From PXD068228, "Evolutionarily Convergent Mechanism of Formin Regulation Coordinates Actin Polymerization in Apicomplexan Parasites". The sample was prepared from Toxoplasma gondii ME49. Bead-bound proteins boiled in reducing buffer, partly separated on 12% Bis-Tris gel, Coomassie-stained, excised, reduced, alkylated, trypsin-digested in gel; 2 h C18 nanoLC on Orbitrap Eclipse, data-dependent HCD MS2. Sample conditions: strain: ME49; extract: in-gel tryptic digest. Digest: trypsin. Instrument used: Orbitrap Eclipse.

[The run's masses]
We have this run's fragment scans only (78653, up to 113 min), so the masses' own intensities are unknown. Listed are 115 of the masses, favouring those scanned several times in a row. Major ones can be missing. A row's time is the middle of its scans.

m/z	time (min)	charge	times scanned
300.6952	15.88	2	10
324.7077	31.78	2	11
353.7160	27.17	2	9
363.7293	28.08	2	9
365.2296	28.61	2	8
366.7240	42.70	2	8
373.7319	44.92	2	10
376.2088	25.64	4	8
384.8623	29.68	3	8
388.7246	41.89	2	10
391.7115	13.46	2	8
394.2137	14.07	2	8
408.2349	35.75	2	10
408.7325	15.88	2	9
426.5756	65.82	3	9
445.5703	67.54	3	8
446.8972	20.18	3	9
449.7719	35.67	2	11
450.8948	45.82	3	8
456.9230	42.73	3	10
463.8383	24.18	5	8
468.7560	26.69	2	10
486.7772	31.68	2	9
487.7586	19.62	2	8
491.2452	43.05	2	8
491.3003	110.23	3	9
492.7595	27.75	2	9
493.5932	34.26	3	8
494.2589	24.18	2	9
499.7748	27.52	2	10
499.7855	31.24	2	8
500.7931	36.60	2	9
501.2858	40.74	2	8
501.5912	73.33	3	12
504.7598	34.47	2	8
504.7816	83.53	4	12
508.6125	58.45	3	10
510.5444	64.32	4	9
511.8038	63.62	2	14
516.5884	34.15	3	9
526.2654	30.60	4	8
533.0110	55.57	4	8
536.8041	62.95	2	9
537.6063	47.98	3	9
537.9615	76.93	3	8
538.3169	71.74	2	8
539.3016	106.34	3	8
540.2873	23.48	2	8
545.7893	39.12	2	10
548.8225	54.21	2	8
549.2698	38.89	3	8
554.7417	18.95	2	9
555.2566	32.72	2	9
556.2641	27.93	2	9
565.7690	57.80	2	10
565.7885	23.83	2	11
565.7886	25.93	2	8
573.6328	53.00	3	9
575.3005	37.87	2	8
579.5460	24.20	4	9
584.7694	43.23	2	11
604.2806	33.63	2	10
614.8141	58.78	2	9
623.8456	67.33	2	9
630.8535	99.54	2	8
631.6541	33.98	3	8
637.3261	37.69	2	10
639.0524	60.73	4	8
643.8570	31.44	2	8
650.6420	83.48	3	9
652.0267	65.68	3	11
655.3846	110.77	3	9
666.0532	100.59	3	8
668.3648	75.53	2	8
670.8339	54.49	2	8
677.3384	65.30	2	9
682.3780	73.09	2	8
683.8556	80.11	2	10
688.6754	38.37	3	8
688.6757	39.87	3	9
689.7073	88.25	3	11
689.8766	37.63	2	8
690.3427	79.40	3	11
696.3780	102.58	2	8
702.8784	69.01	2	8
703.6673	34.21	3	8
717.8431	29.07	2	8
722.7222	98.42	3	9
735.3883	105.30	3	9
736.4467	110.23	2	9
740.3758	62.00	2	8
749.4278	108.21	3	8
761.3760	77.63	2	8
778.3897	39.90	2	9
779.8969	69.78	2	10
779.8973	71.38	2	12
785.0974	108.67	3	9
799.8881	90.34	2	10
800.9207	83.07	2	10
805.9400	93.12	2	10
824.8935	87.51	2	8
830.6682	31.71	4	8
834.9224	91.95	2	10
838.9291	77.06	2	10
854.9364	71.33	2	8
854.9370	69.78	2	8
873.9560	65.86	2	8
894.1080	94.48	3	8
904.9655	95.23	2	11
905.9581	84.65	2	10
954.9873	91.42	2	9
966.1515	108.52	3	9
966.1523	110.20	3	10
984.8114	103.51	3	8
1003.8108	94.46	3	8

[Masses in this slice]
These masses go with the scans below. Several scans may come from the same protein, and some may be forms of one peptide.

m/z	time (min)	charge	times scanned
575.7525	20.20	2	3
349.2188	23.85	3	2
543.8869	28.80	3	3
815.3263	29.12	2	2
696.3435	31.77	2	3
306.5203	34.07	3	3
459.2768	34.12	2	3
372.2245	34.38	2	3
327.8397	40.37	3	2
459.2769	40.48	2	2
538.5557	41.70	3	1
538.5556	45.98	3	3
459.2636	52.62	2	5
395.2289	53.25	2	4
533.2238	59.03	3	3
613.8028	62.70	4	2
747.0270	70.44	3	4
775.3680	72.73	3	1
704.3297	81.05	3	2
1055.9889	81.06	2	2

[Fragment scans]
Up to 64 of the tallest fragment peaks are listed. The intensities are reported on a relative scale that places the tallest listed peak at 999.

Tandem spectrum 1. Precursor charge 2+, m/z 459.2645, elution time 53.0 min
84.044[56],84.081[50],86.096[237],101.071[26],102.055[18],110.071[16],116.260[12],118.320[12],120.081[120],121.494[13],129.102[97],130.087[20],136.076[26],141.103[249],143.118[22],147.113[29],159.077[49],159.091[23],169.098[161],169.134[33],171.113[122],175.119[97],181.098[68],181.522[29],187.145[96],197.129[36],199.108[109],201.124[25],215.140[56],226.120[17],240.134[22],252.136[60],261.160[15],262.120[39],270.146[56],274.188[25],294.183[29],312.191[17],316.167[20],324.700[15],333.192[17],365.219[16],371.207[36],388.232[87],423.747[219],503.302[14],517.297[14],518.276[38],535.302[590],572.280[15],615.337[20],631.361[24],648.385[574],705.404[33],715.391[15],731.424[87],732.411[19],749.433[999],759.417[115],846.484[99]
Assignments: 175.119 [y_1 +R] | 274.188 [y_2 +V] | 388.232 [y_3 +N] | 535.302 [y_4 +F] | 648.385 [y_5 +L] | 324.700 [y_5²⁺] | 749.433 [y_6 +T] | 846.484 [y_7 +P] | 423.747 [y_7²⁺] | 169.098 [b_2 +AP] | 270.146 [b_3 +T] | 371.207 [y_3-NH3] | 518.276 [y_4-NH3] | 631.361 [y_5-NH3] | 731.424 [y_6-H2O] | 732.411 [y_6-NH3] | 252.136 [b_3-H2O] | 365.219 [b_4-H2O] | 141.103 [a_2] | 171.113 [int PT-CO] | 181.098 [int PT-H2O] | 187.145 [int TL-CO] | 197.129 [int TL-H2O] | 199.108 [int PT] | 215.140 [int TL] | 261.160 [int LF] | 262.120 [int FN] | 294.183 [int PTL-H2O] | 312.191 [int PTL] | 86.096 [L/I immonium] | 120.081 [F immonium]
Top candidate: APTLFNVR
How sure: secure

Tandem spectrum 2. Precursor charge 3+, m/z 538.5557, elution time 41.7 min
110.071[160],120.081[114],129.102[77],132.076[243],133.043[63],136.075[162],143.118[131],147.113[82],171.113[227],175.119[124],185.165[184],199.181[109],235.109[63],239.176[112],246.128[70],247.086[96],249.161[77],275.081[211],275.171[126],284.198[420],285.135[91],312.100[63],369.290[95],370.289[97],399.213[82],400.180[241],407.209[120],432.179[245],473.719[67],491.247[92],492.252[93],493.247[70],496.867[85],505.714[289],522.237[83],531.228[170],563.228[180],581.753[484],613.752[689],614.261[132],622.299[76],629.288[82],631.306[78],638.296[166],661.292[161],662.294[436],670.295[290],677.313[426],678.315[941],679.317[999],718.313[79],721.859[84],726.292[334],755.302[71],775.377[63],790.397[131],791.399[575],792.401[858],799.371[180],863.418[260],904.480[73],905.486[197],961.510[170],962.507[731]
Assignments: 175.119 [y_1 +R] | 407.209 [y_3 +MT] | 522.237 [y_4 +D] | 726.292 [y_6 +GM(+15.99)] | 432.179 [y_7²⁺ +H] | 505.714 [y_8²⁺ +F] | 563.228 [y_9²⁺ +D] | 613.752 [y_10²⁺ +T] | 670.295 [y_11²⁺ +L] | 275.081 [b_2 +NC(+57.02)] | 662.294 [y_6-CH4SO] | 400.180 [y_7-CH4SO²⁺] | 531.228 [y_9-CH4SO²⁺] | 581.753 [y_10-CH4SO²⁺] | 638.296 [y_11-CH4SO²⁺] | 661.292 [y_11-H2O²⁺] | 247.086 [a_2] | 110.071 [H immonium] | 120.081 [F immonium] | 133.043 [C(cam) immonium]
Top candidate: NC(+57.02)LTDFHGM(+15.99)DMTR
How sure: secure
Looks chimeric with: LGLLGESEQK (2+, m/z 537.30): 147.113 [y_1] | 171.113 [b_2] | 275.171 [y_2] | 284.198 [b_3] | 491.247 [y_4] | 677.313 [y_6] | 790.397 [y_7]

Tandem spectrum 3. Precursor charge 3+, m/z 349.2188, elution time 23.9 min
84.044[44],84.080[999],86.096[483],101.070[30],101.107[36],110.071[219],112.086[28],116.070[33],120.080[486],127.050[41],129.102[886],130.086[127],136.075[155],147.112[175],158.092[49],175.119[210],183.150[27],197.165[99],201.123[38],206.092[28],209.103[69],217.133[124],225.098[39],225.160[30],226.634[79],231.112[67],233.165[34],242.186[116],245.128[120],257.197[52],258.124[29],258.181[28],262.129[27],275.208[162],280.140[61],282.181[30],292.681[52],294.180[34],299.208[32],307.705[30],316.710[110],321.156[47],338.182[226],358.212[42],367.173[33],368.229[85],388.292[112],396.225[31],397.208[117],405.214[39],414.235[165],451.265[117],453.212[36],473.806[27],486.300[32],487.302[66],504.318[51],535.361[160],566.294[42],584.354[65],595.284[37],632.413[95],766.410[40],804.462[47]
Assignments: 147.112 [y_1 +K] | 275.208 [y_2 +K] | 388.292 [y_3 +L] | 535.361 [y_4 +F] | 632.413 [y_5 +P] | 316.710 [y_5²⁺] | 804.462 [y_7 +GD] | 242.186 [b_2 +KI] | 299.208 [b_3 +G] | 414.235 [b_4 +D] | 129.102 [y_1-H2O] | 130.086 [y_1-NH3] | 257.197 [y_2-H2O] | 258.181 [y_2-NH3] | 225.160 [b_2-NH3] | 282.181 [b_3-NH3] | 396.225 [b_4-H2O] | 397.208 [b_4-NH3] | 101.107 [a_1] | 358.212 [int PFL] | 84.080 [K-NH3 immonium] | 86.096 [L/I immonium] | 120.080 [F immonium]
Top candidate: KIGDPFLKK
How sure: secure
Looks chimeric with: AAHSLDLYR (3+, m/z 349.19): 175.119 [y_1] | 280.140 [b_3] | 338.182 [y_2] | 367.173 [b_4] | 451.265 [y_3] | 566.294 [y_4] | 595.284 [b_6] | 766.410 [y_6]

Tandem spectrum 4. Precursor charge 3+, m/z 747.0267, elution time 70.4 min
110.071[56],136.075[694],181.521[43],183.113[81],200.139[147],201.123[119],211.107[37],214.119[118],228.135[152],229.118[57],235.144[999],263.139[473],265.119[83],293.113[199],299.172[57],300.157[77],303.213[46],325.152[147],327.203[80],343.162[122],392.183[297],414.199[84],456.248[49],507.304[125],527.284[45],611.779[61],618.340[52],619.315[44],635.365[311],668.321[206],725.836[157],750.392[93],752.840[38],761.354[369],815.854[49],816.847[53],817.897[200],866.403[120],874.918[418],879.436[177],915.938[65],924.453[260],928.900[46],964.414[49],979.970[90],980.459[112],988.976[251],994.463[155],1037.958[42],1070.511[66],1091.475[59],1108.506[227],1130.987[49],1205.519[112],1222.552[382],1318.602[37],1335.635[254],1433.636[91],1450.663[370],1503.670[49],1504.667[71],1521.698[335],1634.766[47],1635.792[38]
Assignments: 303.213 [y_2 +RK] | 507.304 [y_4 +GF] | 635.365 [y_5 +Q] | 750.392 [y_6 +D] | 879.436 [y_7 +E] | 994.463 [y_8 +D] | 1108.506 [y_9 +N] | 1222.552 [y_10 +N] | 611.779 [y_10²⁺] | 1335.635 [y_11 +L] | 668.321 [y_11²⁺] | 1450.663 [y_12 +D] | 725.836 [y_12²⁺] | 1521.698 [y_13 +A] | 761.354 [y_13²⁺] | 817.897 [y_14²⁺ +L] | 874.918 [y_15²⁺ +N] | 924.453 [y_16²⁺ +V] | 988.976 [y_17²⁺ +E] | 1070.511 [y_18²⁺ +Y] | 263.139 [b_2 +VY] | 392.183 [b_3 +E] | 618.340 [y_5-NH3] | 1091.475 [y_9-NH3] | 1205.519 [y_10-NH3] | 1318.602 [y_11-NH3] | 1433.636 [y_12-NH3] | 1504.667 [y_13-NH3] | 752.840 [y_13-NH3²⁺] | 866.403 [y_15-NH3²⁺] | 915.938 [y_16-NH3²⁺] | 979.970 [y_17-H2O²⁺] | 980.459 [y_17-NH3²⁺] | 235.144 [a_2] | 200.139 [int NL-CO] | 201.123 [int EV-CO] | 211.107 [int EV-H2O] | 214.119 [int VN] | 228.135 [int NL] | 229.118 [int EV] | 265.119 [int YE-CO] | 293.113 [int YE] | 299.172 [int NLA] | 300.157 [int LAD] | 325.152 [int EVN-H2O] | 327.203 [int VNL] | 343.162 [int EVN] | 414.199 [int NLAD] | 456.248 [int EVNL] | 136.075 [Y immonium]
Top candidate: VYEVNLADLNNDEDQGFRK
How sure: secure

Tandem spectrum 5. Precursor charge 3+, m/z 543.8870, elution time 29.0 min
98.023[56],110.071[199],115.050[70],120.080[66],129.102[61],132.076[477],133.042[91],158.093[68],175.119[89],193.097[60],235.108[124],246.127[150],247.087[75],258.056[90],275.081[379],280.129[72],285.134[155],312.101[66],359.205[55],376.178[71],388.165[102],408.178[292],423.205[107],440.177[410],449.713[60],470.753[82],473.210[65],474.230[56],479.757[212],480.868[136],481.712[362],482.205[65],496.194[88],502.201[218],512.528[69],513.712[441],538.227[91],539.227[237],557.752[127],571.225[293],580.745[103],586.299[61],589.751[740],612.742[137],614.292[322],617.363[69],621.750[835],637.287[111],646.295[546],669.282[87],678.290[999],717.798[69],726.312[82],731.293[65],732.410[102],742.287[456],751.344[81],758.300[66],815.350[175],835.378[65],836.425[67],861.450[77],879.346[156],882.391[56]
Relative to scan 2, the neutral mass is about 15.99 Da heavier. Shared peaks include that scan's b_2 and y_1. Moved by the same mass, divided by the ion's charge: that scan's y_3 to 423.205, y_4 to 538.227, y_6 to 742.287, y_7²⁺ to 440.177, y_8²⁺ to 513.712.
Assignments: 175.119 [y_1 +R] | 423.205 [y_3 +M(+15.99)T] | 538.227 [y_4 +D] | 742.287 [y_6 +GM(+15.99)] | 879.346 [y_7 +H] | 440.177 [y_7²⁺] | 513.712 [y_8²⁺ +F] | 571.225 [y_9²⁺ +D] | 621.750 [y_10²⁺ +T] | 678.290 [y_11²⁺ +L] | 758.300 [y_12²⁺ +C(+57.02)] | 275.081 [b_2 +NC(+57.02)] | 388.165 [b_3 +L] | 158.093 [y_1-NH3] | 359.205 [y_3-CH4SO] | 474.230 [y_4-CH4SO] | 815.350 [y_7-CH4SO] | 408.178 [y_7-CH4SO²⁺] | 481.712 [y_8-CH4SO²⁺] | 539.227 [y_9-CH4SO²⁺] | 589.751 [y_10-CH4SO²⁺] | 612.742 [y_10-H2O²⁺] | 646.295 [y_11-CH4SO²⁺] | 669.282 [y_11-H2O²⁺] | 726.312 [y_12-CH4SO²⁺] | 258.056 [b_2-NH3] | 247.087 [a_2] | 285.134 [int FH] | 110.071 [H immonium] | 120.080 [F immonium] | 133.042 [C(cam) immonium]
Top candidate: NC(+57.02)LTDFHGM(+15.99)DM(+15.99)TR
How sure: secure

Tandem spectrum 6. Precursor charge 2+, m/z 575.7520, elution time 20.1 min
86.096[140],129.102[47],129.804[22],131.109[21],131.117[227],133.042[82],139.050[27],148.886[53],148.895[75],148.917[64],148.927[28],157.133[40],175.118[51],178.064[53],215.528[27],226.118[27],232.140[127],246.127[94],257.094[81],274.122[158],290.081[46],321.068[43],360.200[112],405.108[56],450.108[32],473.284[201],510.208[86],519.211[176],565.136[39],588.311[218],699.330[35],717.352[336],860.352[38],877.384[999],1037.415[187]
Assignments: 175.118 [y_1 +R] | 232.140 [y_2 +G] | 360.200 [y_3 +Q] | 473.284 [y_4 +I] | 588.311 [y_5 +D] | 717.352 [y_6 +E] | 877.384 [y_7 +C(+57.02)] | 1037.415 [y_8 +C(+57.02)] | 519.211 [y_8²⁺] | 274.122 [b_2 +LC(+57.02)] | 860.352 [y_7-NH3] | 510.208 [y_8-H2O²⁺] | 246.127 [a_2] | 290.081 [int C(+57.02)E] | 321.068 [int C(+57.02)C(+57.02)] | 405.108 [int C(+57.02)ED] | 450.108 [int C(+57.02)C(+57.02)E] | 565.136 [int C(+57.02)C(+57.02)ED] | 86.096 [L/I immonium] | 133.042 [C(cam) immonium]
Top candidate: LC(+57.02)C(+57.02)EDIQGR
How sure: secure

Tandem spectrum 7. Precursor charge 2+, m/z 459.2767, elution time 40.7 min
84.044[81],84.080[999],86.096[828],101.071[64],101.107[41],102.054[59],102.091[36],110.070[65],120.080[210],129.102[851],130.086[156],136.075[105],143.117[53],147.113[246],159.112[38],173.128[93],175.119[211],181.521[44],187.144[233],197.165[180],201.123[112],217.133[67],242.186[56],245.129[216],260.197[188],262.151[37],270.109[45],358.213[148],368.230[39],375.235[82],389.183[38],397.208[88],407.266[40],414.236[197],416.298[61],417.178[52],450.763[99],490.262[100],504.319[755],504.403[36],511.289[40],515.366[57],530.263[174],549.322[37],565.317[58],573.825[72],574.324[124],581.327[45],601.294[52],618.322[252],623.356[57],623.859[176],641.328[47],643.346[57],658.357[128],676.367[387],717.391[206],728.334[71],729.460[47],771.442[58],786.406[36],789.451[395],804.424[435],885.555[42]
Relative to scan 3, this peptide measures about 128.10 Da lighter. Recurring here: that scan's b_2, b_4 and y_1. Moved by the same mass: that scan's y_3 to 260.197 (y_2 here), y_4 to 407.266 (y_3 here), y_5 to 504.319 (y_4 here), y_7 to 676.367 (y_6 here).
Assignments: 147.113 [y_1 +K] | 260.197 [y_2 +L] | 407.266 [y_3 +F] | 504.319 [y_4 +P] | 676.367 [y_6 +GD] | 789.451 [y_7 +I] | 242.186 [b_2 +KI] | 414.236 [b_4 +GD] | 511.289 [b_5 +P] | 658.357 [b_6 +F] | 771.442 [b_7 +L] | 129.102 [y_1-H2O] | 130.086 [y_1-NH3] | 397.208 [b_4-NH3] | 641.328 [b_6-NH3] | 101.107 [a_1] | 450.763 [prec-NH3²⁺] | 270.109 [int GDP] | 358.213 [int PFL] | 417.178 [int GDPF] | 84.080 [K-NH3 immonium] | 86.096 [L/I immonium] | 120.080 [F immonium]
Top candidate: KIGDPFLK
How sure: secure

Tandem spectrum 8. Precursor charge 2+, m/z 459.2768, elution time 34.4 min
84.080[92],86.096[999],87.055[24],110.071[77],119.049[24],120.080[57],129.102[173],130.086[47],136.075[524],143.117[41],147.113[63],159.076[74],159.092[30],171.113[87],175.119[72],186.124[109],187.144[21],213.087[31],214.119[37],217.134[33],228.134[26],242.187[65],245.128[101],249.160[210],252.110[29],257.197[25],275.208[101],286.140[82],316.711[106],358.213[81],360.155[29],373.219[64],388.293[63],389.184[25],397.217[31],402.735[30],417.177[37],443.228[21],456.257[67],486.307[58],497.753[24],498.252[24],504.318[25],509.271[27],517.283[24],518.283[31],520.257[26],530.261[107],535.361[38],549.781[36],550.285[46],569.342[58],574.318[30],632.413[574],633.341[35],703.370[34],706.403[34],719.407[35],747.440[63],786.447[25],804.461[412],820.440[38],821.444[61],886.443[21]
Relative to scan 3, the neutral mass is about 128.10 Da lighter. Shared peaks include that scan's y_1, y_2, y_3, y_4, y_5, y_5²⁺ and y_7. Shifted by that mass: that scan's b_3 to 171.113 (b_2 here), b_4 to 286.140 (b_3 here).
Assignments: 147.113 [y_1 +K] | 275.208 [y_2 +K] | 388.293 [y_3 +L] | 535.361 [y_4 +F] | 632.413 [y_5 +P] | 316.711 [y_5²⁺] | 747.440 [y_6 +D] | 804.461 [y_7 +G] | 402.735 [y_7²⁺] | 171.113 [b_2 +IG] | 286.140 [b_3 +D] | 530.261 [b_5 +PF] | 129.102 [y_1-H2O] | 130.086 [y_1-NH3] | 257.197 [y_2-H2O] | 786.447 [y_7-H2O] | 143.117 [a_2] | 213.087 [int DP] | 217.134 [int PF-CO] | 242.187 [int LK] | 245.128 [int PF] | 358.213 [int PFL] | 360.155 [int DPF] | 417.177 [int GDPF] | 486.307 [int PFLK] | 84.080 [K-NH3 immonium] | 86.096 [L/I immonium] | 120.080 [F immonium]
Top candidate: IGDPFLKK
How sure: secure

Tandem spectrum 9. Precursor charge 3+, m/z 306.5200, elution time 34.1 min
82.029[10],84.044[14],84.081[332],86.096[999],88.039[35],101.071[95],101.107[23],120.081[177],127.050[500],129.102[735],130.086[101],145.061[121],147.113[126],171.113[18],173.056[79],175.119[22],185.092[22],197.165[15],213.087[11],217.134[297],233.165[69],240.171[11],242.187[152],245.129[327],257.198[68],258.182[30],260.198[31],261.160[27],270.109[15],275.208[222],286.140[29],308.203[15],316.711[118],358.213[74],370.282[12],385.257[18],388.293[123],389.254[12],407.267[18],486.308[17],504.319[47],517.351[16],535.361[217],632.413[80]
The same neutral mass as scan 8, at another charge and at about the same time. Recurring here: scan 8's b_2, b_3, y_1, y_2, y_3, y_4, y_5 and y_5²⁺.
Assignments: 147.113 [y_1 +K] | 275.208 [y_2 +K] | 388.293 [y_3 +L] | 535.361 [y_4 +F] | 632.413 [y_5 +P] | 316.711 [y_5²⁺] | 171.113 [b_2 +IG] | 286.140 [b_3 +D] | 129.102 [y_1-H2O] | 130.086 [y_1-NH3] | 257.198 [y_2-H2O] | 258.182 [y_2-NH3] | 370.282 [y_3-H2O] | 517.351 [y_4-H2O] | 145.061 [int GD-CO] | 173.056 [int GD] | 185.092 [int DP-CO] | 213.087 [int DP] | 217.134 [int PF-CO] | 233.165 [int FL-CO] | 242.187 [int LK] | 245.129 [int PF] | 261.160 [int FL] | 270.109 [int GDP] | 358.213 [int PFL] | 389.254 [int FLK] | 486.308 [int PFLK] | 84.081 [K-NH3 immonium] | 86.096 [L/I immonium] | 88.039 [D immonium] | 101.107 [K immonium] | 120.081 [F immonium]
Top candidate: IGDPFLKK
How sure: secure

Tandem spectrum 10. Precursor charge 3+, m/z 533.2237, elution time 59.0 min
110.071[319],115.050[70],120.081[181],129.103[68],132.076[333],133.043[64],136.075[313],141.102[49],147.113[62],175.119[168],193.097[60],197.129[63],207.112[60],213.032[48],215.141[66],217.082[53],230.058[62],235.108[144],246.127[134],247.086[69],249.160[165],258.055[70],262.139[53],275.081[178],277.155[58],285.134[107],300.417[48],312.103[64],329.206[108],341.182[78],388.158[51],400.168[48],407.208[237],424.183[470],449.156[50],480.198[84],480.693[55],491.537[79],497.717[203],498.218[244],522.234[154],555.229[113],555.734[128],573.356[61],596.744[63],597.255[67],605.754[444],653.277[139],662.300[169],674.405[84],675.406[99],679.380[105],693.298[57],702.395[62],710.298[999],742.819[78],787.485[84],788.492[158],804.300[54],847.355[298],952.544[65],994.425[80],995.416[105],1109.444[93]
Against scan 2, this peptide measures about 16.00 Da lighter. Shared peaks include that scan's b_2, y_1, y_3 and y_4. Moved by the same mass, divided by the ion's charge: scan 2's y_6 to 710.298, y_7²⁺ to 424.183, y_8²⁺ to 497.717, y_9²⁺ to 555.229, y_10²⁺ to 605.754.
Assignments: 175.119 [y_1 +R] | 407.208 [y_3 +MT] | 522.234 [y_4 +D] | 653.277 [y_5 +M] | 710.298 [y_6 +G] | 847.355 [y_7 +H] | 424.183 [y_7²⁺] | 994.425 [y_8 +F] | 497.717 [y_8²⁺] | 1109.444 [y_9 +D] | 555.229 [y_9²⁺] | 605.754 [y_10²⁺ +T] | 662.300 [y_11²⁺ +L] | 275.081 [b_2 +NC(+57.02)] | 596.744 [y_10-H2O²⁺] | 258.055 [b_2-NH3] | 247.086 [a_2] | 197.129 [int LT-H2O] | 215.141 [int LT] | 217.082 [int TD] | 285.134 [int FH] | 110.071 [H immonium] | 120.081 [F immonium] | 133.043 [C(cam) immonium] | 498.218 [y_8²⁺ M+1] | 555.734 [y_9²⁺ M+1]
Top candidate: NC(+57.02)LTDFHGMDMTR
How sure: secure

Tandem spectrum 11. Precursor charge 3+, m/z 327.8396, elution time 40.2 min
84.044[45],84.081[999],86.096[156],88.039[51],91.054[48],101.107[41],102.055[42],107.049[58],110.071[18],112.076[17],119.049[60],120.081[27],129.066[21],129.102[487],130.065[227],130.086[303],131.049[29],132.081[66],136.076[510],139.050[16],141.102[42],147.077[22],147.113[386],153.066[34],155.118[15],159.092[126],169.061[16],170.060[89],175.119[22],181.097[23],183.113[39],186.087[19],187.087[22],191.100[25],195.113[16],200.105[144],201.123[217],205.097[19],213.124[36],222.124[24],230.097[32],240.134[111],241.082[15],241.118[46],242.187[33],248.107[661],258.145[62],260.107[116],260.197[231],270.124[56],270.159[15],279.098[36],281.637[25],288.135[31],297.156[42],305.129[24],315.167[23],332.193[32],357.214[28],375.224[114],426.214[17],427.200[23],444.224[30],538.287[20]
Assignments: 147.113 [y_1 +K] | 260.197 [y_2 +L] | 375.224 [y_3 +D] | 538.287 [y_4 +Y] | 258.145 [b_2 +KE] | 444.224 [b_3 +W] | 129.102 [y_1-H2O] | 130.086 [y_1-NH3] | 242.187 [y_2-H2O] | 357.214 [y_3-H2O] | 240.134 [b_2-H2O] | 241.118 [b_2-NH3] | 426.214 [b_3-H2O] | 427.200 [b_3-NH3] | 101.107 [a_1] | 84.044 [E-H2O immonium] | 84.081 [K-NH3 immonium] | 86.096 [L/I immonium] | 88.039 [D immonium] | 102.055 [E immonium] | 136.076 [Y immonium] | 159.092 [W immonium]
Top candidate: KEWYDLK
How sure: secure

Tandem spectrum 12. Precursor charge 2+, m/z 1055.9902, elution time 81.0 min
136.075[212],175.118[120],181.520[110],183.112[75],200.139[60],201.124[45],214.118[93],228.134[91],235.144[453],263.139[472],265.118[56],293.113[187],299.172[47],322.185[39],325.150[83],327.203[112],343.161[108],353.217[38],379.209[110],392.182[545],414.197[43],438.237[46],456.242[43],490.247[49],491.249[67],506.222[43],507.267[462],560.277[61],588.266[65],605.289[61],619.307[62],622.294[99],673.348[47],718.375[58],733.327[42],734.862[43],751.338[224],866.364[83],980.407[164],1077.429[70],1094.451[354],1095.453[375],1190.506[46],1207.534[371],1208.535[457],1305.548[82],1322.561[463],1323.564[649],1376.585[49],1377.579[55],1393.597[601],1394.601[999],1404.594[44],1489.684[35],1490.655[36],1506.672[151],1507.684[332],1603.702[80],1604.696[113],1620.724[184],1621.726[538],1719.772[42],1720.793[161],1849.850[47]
Compared with scan 4, the neutral mass is about 128.09 Da lighter. Recurring here: scan 4's b_2 and b_3. Shifted by that mass: scan 4's y_2 to 175.118 (y_1 here), y_4 to 379.209 (y_3 here), y_5 to 507.267 (y_4 here), y_6 to 622.294 (y_5 here), y_7 to 751.338 (y_6 here).
Assignments: 175.118 [y_1 +R] | 322.185 [y_2 +F] | 379.209 [y_3 +G] | 507.267 [y_4 +Q] | 622.294 [y_5 +D] | 751.338 [y_6 +E] | 866.364 [y_7 +D] | 980.407 [y_8 +N] | 1094.451 [y_9 +N] | 1207.534 [y_10 +L] | 1322.561 [y_11 +D] | 1393.597 [y_12 +A] | 1506.672 [y_13 +L] | 1620.724 [y_14 +N] | 263.139 [b_2 +VY] | 392.182 [b_3 +E] | 491.249 [b_4 +V] | 605.289 [b_5 +N] | 718.375 [b_6 +L] | 1489.684 [b_13] | 1604.696 [b_14 +D] | 733.327 [y_6-H2O] | 1077.429 [y_9-NH3] | 1190.506 [y_10-NH3] | 1376.585 [y_12-NH3] | 1603.702 [y_14-NH3] | 588.266 [b_5-NH3] | 235.144 [a_2] | 200.139 [int NL-CO] | 214.118 [int VN] | 228.134 [int NL] | 265.118 [int YE-CO] | 293.113 [int YE] | 299.172 [int NLA] | 325.150 [int EVN-H2O] | 327.203 [int VNL] | 343.161 [int EVN] | 414.197 [int NLAD] | 456.242 [int EVNL] | 506.222 [int YEVN] | 136.075 [Y immonium] | 1095.453 [y_9 M+1] | 1208.535 [y_10 M+1] | 1323.564 [y_11 M+1] | 1377.579 [y_12-NH3 M+1] | 1394.601 [y_12 M+1]
Top candidate: VYEVNLADLNNDEDQGFR
How sure: secure

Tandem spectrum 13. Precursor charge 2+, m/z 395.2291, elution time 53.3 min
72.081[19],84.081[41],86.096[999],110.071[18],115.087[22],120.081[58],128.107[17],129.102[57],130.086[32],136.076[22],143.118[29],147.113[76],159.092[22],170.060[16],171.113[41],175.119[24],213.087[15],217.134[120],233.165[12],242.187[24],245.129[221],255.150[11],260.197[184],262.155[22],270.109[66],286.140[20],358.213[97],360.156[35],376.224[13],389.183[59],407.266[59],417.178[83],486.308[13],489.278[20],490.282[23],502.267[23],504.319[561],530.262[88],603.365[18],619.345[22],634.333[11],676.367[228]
Against scan 9, this peptide measures about 128.09 Da lighter. Shared peaks include that scan's b_2, b_3 and y_1. Shifted by that mass: scan 9's y_3 to 260.197 (y_2 here), y_4 to 407.266 (y_3 here), y_5 to 504.319 (y_4 here).
Assignments: 147.113 [y_1 +K] | 260.197 [y_2 +L] | 407.266 [y_3 +F] | 504.319 [y_4 +P] | 619.345 [y_5 +D] | 676.367 [y_6 +G] | 171.113 [b_2 +IG] | 286.140 [b_3 +D] | 530.262 [b_5 +PF] | 129.102 [y_1-H2O] | 130.086 [y_1-NH3] | 242.187 [y_2-H2O] | 486.308 [y_4-H2O] | 143.118 [a_2] | 502.267 [a_5] | 213.087 [int DP] | 217.134 [int PF-CO] | 245.129 [int PF] | 270.109 [int GDP] | 358.213 [int PFL] | 360.156 [int DPF] | 417.178 [int GDPF] | 84.081 [K-NH3 immonium] | 86.096 [L/I immonium] | 120.081 [F immonium]
Top candidate: IGDPFLK
How sure: secure

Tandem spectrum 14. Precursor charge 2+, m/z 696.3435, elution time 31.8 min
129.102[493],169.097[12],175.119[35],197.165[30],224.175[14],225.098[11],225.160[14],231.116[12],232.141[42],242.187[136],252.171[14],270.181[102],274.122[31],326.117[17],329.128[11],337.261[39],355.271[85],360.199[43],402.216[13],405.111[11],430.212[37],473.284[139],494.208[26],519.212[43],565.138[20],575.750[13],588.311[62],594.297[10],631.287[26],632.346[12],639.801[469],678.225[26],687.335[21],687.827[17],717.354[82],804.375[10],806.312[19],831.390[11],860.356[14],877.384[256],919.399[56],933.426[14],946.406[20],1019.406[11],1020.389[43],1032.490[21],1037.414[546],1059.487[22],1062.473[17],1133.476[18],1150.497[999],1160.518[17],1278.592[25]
Compared with scan 6, this peptide measures about 241.18 Da heavier. Recurring here: scan 6's y_2, y_3, y_4, y_5, y_6, y_7, y_8 and y_8²⁺.
Assignments: 175.119 [y_1 +R] | 232.141 [y_2 +G] | 360.199 [y_3 +Q] | 473.284 [y_4 +I] | 588.311 [y_5 +D] | 717.354 [y_6 +E] | 877.384 [y_7 +C(+57.02)] | 1037.414 [y_8 +C(+57.02)] | 519.212 [y_8²⁺] | 1150.497 [y_9 +L] | 575.750 [y_9²⁺] | 1278.592 [y_10 +K] | 639.801 [y_10²⁺] | 242.187 [b_2 +IK] | 355.271 [b_3 +L] | 804.375 [b_6 +C(+57.02)C(+57.02)E] | 919.399 [b_7 +D] | 1032.490 [b_8 +I] | 860.356 [y_7-NH3] | 1019.406 [y_8-H2O] | 1020.389 [y_8-NH3] | 1133.476 [y_9-NH3] | 631.287 [y_10-NH3²⁺] | 224.175 [b_2-H2O] | 225.160 [b_2-NH3] | 337.261 [b_3-H2O] | 687.335 [prec-H2O²⁺] | 687.827 [prec-NH3²⁺] | 274.122 [int LC(+57.02)] | 402.216 [int KLC(+57.02)] | 405.111 [int C(+57.02)ED] | 565.138 [int C(+57.02)C(+57.02)ED]
Top candidate: IKLC(+57.02)C(+57.02)EDIQGR
How sure: secure

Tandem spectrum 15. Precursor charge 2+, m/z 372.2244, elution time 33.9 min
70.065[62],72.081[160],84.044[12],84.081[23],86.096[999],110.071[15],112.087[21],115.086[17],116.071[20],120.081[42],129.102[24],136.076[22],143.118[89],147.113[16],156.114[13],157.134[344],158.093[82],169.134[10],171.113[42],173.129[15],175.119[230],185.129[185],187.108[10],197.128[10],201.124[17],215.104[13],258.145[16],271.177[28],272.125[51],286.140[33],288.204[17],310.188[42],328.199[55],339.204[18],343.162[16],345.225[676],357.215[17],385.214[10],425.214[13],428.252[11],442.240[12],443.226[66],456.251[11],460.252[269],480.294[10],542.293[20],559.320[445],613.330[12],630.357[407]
Assignments: 175.119 [y_1 +R] | 288.204 [y_2 +L] | 345.225 [y_3 +G] | 460.252 [y_4 +D] | 559.320 [y_5 +V] | 630.357 [y_6 +A] | 185.129 [b_2 +LA] | 158.093 [y_1-NH3] | 271.177 [y_2-NH3] | 328.199 [y_3-NH3] | 442.240 [y_4-H2O] | 443.226 [y_4-NH3] | 542.293 [y_5-NH3] | 613.330 [y_6-NH3] | 157.134 [a_2] | 143.118 [int AV-CO] | 171.113 [int AV] | 187.108 [int VD-CO] | 215.104 [int VD] | 272.125 [int VDG] | 286.140 [int AVD] | 343.162 [int AVDG] | 72.081 [V immonium] | 86.096 [L/I immonium] | 112.087 [R-NH3 immonium]
Top candidate: LAVDGLR
How sure: secure

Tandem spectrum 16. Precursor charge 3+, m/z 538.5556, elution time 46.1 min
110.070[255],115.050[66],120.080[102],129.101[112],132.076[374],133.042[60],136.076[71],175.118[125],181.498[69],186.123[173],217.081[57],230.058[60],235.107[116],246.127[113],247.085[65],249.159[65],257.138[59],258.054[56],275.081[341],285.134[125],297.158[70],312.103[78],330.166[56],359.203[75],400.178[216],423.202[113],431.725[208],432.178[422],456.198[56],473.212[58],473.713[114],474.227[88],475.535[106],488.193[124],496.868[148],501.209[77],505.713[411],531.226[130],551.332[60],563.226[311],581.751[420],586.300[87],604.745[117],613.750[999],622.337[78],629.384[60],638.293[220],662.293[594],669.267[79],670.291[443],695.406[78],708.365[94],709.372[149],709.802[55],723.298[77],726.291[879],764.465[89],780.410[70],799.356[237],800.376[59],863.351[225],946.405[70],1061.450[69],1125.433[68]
Same precursor as scan 2, but 4 min later. A modification may sit on another residue here, which would move the fragments between the two sites. Recurring here: that scan's b_2, y_1, y_6, y_7²⁺, y_8²⁺, y_9²⁺, y_10²⁺ and y_11²⁺.
Assignments: 175.118 [y_1 +R] | 423.202 [y_3 +M(+15.99)T] | 669.267 [y_5 +MD] | 726.291 [y_6 +G] | 863.351 [y_7 +H] | 432.178 [y_7²⁺] | 505.713 [y_8²⁺ +F] | 563.226 [y_9²⁺ +D] | 613.750 [y_10²⁺ +T] | 670.291 [y_11²⁺ +L] | 275.081 [b_2 +NC(+57.02)] | 359.203 [y_3-CH4SO] | 474.227 [y_4-CH4SO] | 662.293 [y_6-CH4SO] | 799.356 [y_7-CH4SO] | 400.178 [y_7-CH4SO²⁺] | 473.713 [y_8-CH4SO²⁺] | 1061.450 [y_9-CH4SO] | 531.226 [y_9-CH4SO²⁺] | 581.751 [y_10-CH4SO²⁺] | 604.745 [y_10-H2O²⁺] | 638.293 [y_11-CH4SO²⁺] | 258.054 [b_2-NH3] | 247.085 [a_2] | 217.081 [int TD] | 257.138 [int FH-CO] | 285.134 [int FH] | 330.166 [int LTD] | 501.209 [int TDFH] | 110.070 [H immonium] | 120.080 [F immonium] | 133.042 [C(cam) immonium]
Top candidate: NC(+57.02)LTDFHGMDM(+15.99)TR
How sure: probable

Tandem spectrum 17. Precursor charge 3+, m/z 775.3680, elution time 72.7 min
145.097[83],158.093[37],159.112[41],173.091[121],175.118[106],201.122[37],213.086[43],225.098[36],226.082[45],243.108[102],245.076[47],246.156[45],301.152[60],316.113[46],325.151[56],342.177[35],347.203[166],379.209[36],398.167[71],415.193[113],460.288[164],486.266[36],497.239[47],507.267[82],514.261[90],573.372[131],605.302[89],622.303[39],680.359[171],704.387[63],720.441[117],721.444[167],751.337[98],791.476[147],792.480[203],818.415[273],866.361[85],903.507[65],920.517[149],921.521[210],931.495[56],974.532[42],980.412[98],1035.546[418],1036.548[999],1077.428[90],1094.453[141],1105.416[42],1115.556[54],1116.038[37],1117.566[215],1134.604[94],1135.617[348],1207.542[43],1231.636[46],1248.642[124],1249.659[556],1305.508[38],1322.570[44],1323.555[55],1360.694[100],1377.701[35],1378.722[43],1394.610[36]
Compared with scan 12, the neutral mass is about 213.12 Da heavier. Recurring here: scan 12's y_4, y_5, y_6, y_7, y_8, y_9, y_10 and y_11. Moved by the same mass: scan 12's b_3 to 605.302 (b_5 here), b_5 to 818.415 (b_7 here), b_6 to 931.495 (b_8 here).
Assignments: 175.118 [y_1 +R] | 379.209 [y_3 +GF] | 507.267 [y_4 +Q] | 622.303 [y_5 +D] | 751.337 [y_6 +E] | 866.361 [y_7 +D] | 980.412 [y_8 +N] | 1094.453 [y_9 +N] | 1207.542 [y_10 +L] | 1322.570 [y_11 +D] | 605.302 [b_5] | 818.415 [b_7 +VN] | 931.495 [b_8 +L] | 1117.566 [b_10 +AD] | 158.093 [y_1-NH3] | 1077.428 [y_9-NH3] | 1305.508 [y_11-NH3] | 903.507 [a_8] | 342.177 [int LNN]
Top candidate: GRVYEVNLADLNNDEDQGFR
How sure: secure
Looks chimeric with: TAQNVDEAFILTAR (2+, m/z 774.90): 173.091 [b_2] | 246.156 [y_2] | 301.152 [b_3] | 347.203 [y_3] | 415.193 [b_4] | 460.288 [y_4] | 514.261 [b_5] | 573.372 [y_5] | 720.441 [y_6] | 791.476 [y_7] | 920.517 [y_8] | 1035.546 [y_9]

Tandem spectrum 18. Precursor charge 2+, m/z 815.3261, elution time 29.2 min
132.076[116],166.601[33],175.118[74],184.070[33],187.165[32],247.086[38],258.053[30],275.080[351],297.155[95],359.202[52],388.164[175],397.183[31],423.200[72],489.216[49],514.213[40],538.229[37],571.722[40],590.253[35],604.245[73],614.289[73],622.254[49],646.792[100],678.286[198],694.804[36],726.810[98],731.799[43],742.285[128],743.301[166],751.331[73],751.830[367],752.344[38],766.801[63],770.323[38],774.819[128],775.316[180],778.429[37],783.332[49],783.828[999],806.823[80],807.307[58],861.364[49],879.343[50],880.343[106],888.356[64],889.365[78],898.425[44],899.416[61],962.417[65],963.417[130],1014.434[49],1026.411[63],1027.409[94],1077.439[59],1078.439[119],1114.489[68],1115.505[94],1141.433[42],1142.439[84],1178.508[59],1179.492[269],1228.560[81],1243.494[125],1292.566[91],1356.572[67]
The same neutral mass as scan 5, in a different charge state and at about the same time. The peaks in common include scan 5's b_2, b_3, y_1, y_3, y_4, y_6, y_7 and y_11²⁺.
Assignments: 175.118 [y_1 +R] | 423.200 [y_3 +M(+15.99)T] | 538.229 [y_4 +D] | 742.285 [y_6 +GM(+15.99)] | 879.343 [y_7 +H] | 1026.411 [y_8 +F] | 1141.433 [y_9 +D] | 678.286 [y_11²⁺ +LT] | 275.080 [b_2 +NC(+57.02)] | 388.164 [b_3 +L] | 489.216 [b_4 +T] | 604.245 [b_5 +D] | 888.356 [b_7 +FH] | 359.202 [y_3-CH4SO] | 962.417 [y_8-CH4SO] | 1077.439 [y_9-CH4SO] | 258.053 [b_2-NH3] | 247.086 [a_2] | 806.823 [prec-NH3²⁺]
Top candidate: NC(+57.02)LTDFHGM(+15.99)DM(+15.99)TR
How sure: secure

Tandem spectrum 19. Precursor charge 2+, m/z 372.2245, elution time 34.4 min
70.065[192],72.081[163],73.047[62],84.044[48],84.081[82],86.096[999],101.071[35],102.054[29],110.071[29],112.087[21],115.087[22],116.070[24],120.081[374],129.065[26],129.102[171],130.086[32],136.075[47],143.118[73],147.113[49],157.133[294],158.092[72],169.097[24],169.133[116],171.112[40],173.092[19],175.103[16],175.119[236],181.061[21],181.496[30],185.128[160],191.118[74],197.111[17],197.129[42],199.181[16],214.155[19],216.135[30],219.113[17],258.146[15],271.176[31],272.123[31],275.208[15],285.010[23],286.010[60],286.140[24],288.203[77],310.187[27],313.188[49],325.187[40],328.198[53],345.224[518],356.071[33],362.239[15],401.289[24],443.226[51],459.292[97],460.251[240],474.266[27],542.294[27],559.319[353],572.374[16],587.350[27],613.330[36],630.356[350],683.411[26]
Same precursor as scan 15. Shared peaks include that scan's b_2, y_1, y_2, y_3, y_4, y_5 and y_6.
Assignments: 175.119 [y_1 +R] | 288.203 [y_2 +L] | 345.224 [y_3 +G] | 460.251 [y_4 +D] | 559.319 [y_5 +V] | 630.356 [y_6 +A] | 185.128 [b_2 +LA] | 158.092 [y_1-NH3] | 271.176 [y_2-NH3] | 328.198 [y_3-NH3] | 443.226 [y_4-NH3] | 542.294 [y_5-NH3] | 613.330 [y_6-NH3] | 157.133 [a_2] | 143.118 [int AV-CO] | 171.112 [int AV] | 272.123 [int VDG] | 286.140 [int AVD] | 72.081 [V immonium] | 86.096 [L/I immonium] | 112.087 [R-NH3 immonium]
Top candidate: LAVDGLR
How sure: secure

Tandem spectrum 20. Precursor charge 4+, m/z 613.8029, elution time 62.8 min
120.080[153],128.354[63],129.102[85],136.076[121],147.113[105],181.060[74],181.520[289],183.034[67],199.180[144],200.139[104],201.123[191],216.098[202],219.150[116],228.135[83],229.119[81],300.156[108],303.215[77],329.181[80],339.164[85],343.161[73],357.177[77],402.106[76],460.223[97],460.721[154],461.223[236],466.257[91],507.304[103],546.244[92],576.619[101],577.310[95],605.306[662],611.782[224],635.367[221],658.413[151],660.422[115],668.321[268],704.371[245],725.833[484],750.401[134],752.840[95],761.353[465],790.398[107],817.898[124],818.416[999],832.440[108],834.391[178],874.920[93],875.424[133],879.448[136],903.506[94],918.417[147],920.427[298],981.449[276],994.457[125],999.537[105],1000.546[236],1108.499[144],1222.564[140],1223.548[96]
Against scan 17, this peptide measures about 128.10 Da heavier. Shared peaks include that scan's b_5 and b_7. Shifted by that mass: scan 17's y_1 to 303.215 (y_2 here), y_3 to 507.304 (y_4 here), y_4 to 635.367 (y_5 here), y_5 to 750.401 (y_6 here), y_6 to 879.448 (y_7 here).
Assignments: 147.113 [y_1 +K] | 303.215 [y_2 +R] | 507.304 [y_4 +GF] | 635.367 [y_5 +Q] | 750.401 [y_6 +D] | 879.448 [y_7 +E] | 994.457 [y_8 +D] | 1108.499 [y_9 +N] | 1222.564 [y_10 +N] | 611.782 [y_10²⁺] | 668.321 [y_11²⁺ +L] | 725.833 [y_12²⁺ +D] | 761.353 [y_13²⁺ +A] | 817.898 [y_14²⁺ +L] | 874.920 [y_15²⁺ +N] | 605.306 [b_5] | 704.371 [b_6 +V] | 818.416 [b_7 +N] | 466.257 [b_8²⁺ +L] | 129.102 [y_1-H2O] | 546.244 [y_9-NH3²⁺] | 752.840 [y_13-NH3²⁺] | 577.310 [a_5] | 200.139 [int NL-CO] | 201.123 [int EV-CO] | 228.135 [int NL] | 229.119 [int EV] | 300.156 [int LAD] | 343.161 [int EVN] | 120.080 [F immonium] | 136.076 [Y immonium] | 875.424 [y_15²⁺ M+1]
Top candidate: GRVYEVNLADLNNDEDQGFRK
How sure: secure

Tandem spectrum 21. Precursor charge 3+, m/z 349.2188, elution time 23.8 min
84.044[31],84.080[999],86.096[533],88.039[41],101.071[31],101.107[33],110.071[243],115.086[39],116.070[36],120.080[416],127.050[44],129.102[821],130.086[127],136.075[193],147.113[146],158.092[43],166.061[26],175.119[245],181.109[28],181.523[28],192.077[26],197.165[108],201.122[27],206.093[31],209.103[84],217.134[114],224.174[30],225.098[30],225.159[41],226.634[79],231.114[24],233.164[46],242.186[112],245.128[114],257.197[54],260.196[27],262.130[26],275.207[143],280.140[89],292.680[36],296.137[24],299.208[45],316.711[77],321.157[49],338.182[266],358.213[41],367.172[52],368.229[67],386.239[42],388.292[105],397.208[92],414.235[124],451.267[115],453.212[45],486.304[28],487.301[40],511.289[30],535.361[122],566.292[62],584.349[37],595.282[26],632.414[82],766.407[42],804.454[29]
The same precursor as scan 3 and at about the same time. Recurring here: scan 3's b_3, b_4, y_1, y_2, y_3, y_4, y_5 and y_5²⁺.
Assignments: 147.113 [y_1 +K] | 275.207 [y_2 +K] | 388.292 [y_3 +L] | 535.361 [y_4 +F] | 632.414 [y_5 +P] | 316.711 [y_5²⁺] | 242.186 [b_2 +KI] | 299.208 [b_3 +G] | 414.235 [b_4 +D] | 511.289 [b_5 +P] | 129.102 [y_1-H2O] | 130.086 [y_1-NH3] | 257.197 [y_2-H2O] | 224.174 [b_2-H2O] | 225.159 [b_2-NH3] | 397.208 [b_4-NH3] | 101.107 [a_1] | 386.239 [a_4] | 358.213 [int PFL] | 486.304 [int PFLK] | 84.080 [K-NH3 immonium] | 86.096 [L/I immonium] | 88.039 [D immonium] | 120.080 [F immonium]
Top candidate: KIGDPFLKK
How sure: secure
Looks chimeric with: AAHSLDLYR (3+, m/z 349.19): 175.119 [y_1] | 280.140 [b_3] | 338.182 [y_2] | 367.172 [b_4] | 451.267 [y_3] | 566.292 [y_4] | 595.282 [b_6] | 766.407 [y_6]

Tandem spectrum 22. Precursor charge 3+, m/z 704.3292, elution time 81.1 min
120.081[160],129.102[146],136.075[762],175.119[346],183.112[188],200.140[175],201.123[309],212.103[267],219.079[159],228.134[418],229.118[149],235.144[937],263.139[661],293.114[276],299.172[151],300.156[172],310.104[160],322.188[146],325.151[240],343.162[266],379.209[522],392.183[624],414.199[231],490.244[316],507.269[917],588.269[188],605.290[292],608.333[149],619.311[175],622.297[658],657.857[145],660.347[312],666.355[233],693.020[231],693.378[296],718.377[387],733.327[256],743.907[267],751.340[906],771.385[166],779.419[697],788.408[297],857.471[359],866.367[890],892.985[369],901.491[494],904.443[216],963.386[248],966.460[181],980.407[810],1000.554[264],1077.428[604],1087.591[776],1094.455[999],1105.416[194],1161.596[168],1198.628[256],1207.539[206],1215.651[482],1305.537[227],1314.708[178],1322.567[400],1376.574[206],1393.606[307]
Same neutral mass as scan 12, at another charge and at about the same time. The peaks in common include scan 12's y_5, y_6, y_7, y_8, y_9, y_10, y_11 and y_12.
Assignments: 175.119 [y_1 +R] | 322.188 [y_2 +F] | 379.209 [y_3 +G] | 507.269 [y_4 +Q] | 622.297 [y_5 +D] | 751.340 [y_6 +E] | 866.367 [y_7 +D] | 980.407 [y_8 +N] | 1094.455 [y_9 +N] | 1207.539 [y_10 +L] | 1322.567 [y_11 +D] | 1393.606 [y_12 +A] | 263.139 [b_2 +VY] | 392.183 [b_3 +E] | 605.290 [b_5 +VN] | 718.377 [b_6 +L] | 904.443 [b_8 +AD] | 490.244 [y_4-NH3] | 733.327 [y_6-H2O] | 963.386 [y_8-NH3] | 1077.428 [y_9-NH3] | 1305.537 [y_11-NH3] | 1376.574 [y_12-NH3] | 588.269 [b_5-NH3] | 235.144 [a_2] | 200.140 [int NL-CO] | 201.123 [int EV-CO] | 228.134 [int NL] | 229.118 [int EV] | 293.114 [int YE] | 299.172 [int NLA] | 300.156 [int LAD] | 325.151 [int EVN-H2O] | 343.162 [int EVN] | 414.199 [int NLAD] | 120.081 [F immonium] | 136.075 [Y immonium]
Top candidate: VYEVNLADLNNDEDQGFR
How sure: secure
Looks chimeric with: NPDAGVATAVQSVIQHQTFK (3+, m/z 704.37): 212.103 [b_2] | 660.347 [y_5] | 788.408 [y_6] | 901.491 [y_7] | 1000.554 [y_8] | 1087.591 [y_9] | 1215.651 [y_10]

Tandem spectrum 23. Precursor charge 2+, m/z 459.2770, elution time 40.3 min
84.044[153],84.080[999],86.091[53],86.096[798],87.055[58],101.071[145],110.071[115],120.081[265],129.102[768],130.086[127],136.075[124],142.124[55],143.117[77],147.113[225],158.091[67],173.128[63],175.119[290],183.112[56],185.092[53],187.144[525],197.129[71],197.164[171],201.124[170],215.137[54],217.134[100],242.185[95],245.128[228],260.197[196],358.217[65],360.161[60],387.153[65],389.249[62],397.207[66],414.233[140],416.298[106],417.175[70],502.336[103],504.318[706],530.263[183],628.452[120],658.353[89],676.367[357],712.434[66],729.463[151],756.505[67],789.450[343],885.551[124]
The same precursor as scan 7 and at about the same time. Shared peaks include that scan's b_2, b_4, b_6, y_1, y_2, y_4, y_6 and y_7.
Assignments: 147.113 [y_1 +K] | 260.197 [y_2 +L] | 504.318 [y_4 +PF] | 676.367 [y_6 +GD] | 789.450 [y_7 +I] | 242.185 [b_2 +KI] | 414.233 [b_4 +GD] | 658.353 [b_6 +PF] | 129.102 [y_1-H2O] | 130.086 [y_1-NH3] | 397.207 [b_4-NH3] | 417.175 [int GDPF] | 84.080 [K-NH3 immonium] | 86.096 [L/I immonium] | 120.081 [F immonium]
Top candidate: KIGDPFLK
How sure: secure

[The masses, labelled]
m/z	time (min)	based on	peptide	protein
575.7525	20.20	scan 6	LC(+57.02)C(+57.02)EDIQGR	RPS3A
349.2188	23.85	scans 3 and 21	KIGDPFLKK	RPS3A
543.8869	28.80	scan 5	NC(+57.02)LTDFHGM(+15.99)DM(+15.99)TR	RPS3A
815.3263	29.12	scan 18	NC(+57.02)LTDFHGM(+15.99)DM(+15.99)TR	RPS3A
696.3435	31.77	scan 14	IKLC(+57.02)C(+57.02)EDIQGR	RPS3A
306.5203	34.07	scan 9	IGDPFLKK	RPS3A
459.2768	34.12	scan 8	IGDPFLKK	RPS3A
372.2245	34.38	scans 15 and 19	LAVDGLR	RPS3A
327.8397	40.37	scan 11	KEWYDLK	RPS3A
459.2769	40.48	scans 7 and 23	KIGDPFLK	RPS3A
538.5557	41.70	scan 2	NC(+57.02)LTDFHGM(+15.99)DMTR	RPS3A
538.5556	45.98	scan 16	NC(+57.02)LTDFHGMDM(+15.99)TR	RPS3A
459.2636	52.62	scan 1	APTLFNVR	RPS3A
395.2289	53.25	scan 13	IGDPFLK	RPS3A
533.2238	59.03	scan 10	NC(+57.02)LTDFHGMDMTR	RPS3A
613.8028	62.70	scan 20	GRVYEVNLADLNNDEDQGFRK	RPS3A
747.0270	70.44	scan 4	VYEVNLADLNNDEDQGFRK	RPS3A
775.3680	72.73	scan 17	GRVYEVNLADLNNDEDQGFR	RPS3A
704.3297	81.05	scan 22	VYEVNLADLNNDEDQGFR	RPS3A
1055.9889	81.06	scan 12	VYEVNLADLNNDEDQGFR	RPS3A

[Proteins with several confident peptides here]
- Scans 1, 2, 3, 4, 5, 6, 7, 8, 9, 10, 11, 12, 13, 14, 15, 16, 17, 18, 19, 20, 21, 22 and 23: 14 peptides of Small ribosomal subunit protein eS1 (RPS3A, A0A125YZM9). These scans cover residues 19-41 and 56-107 of its 259 residues.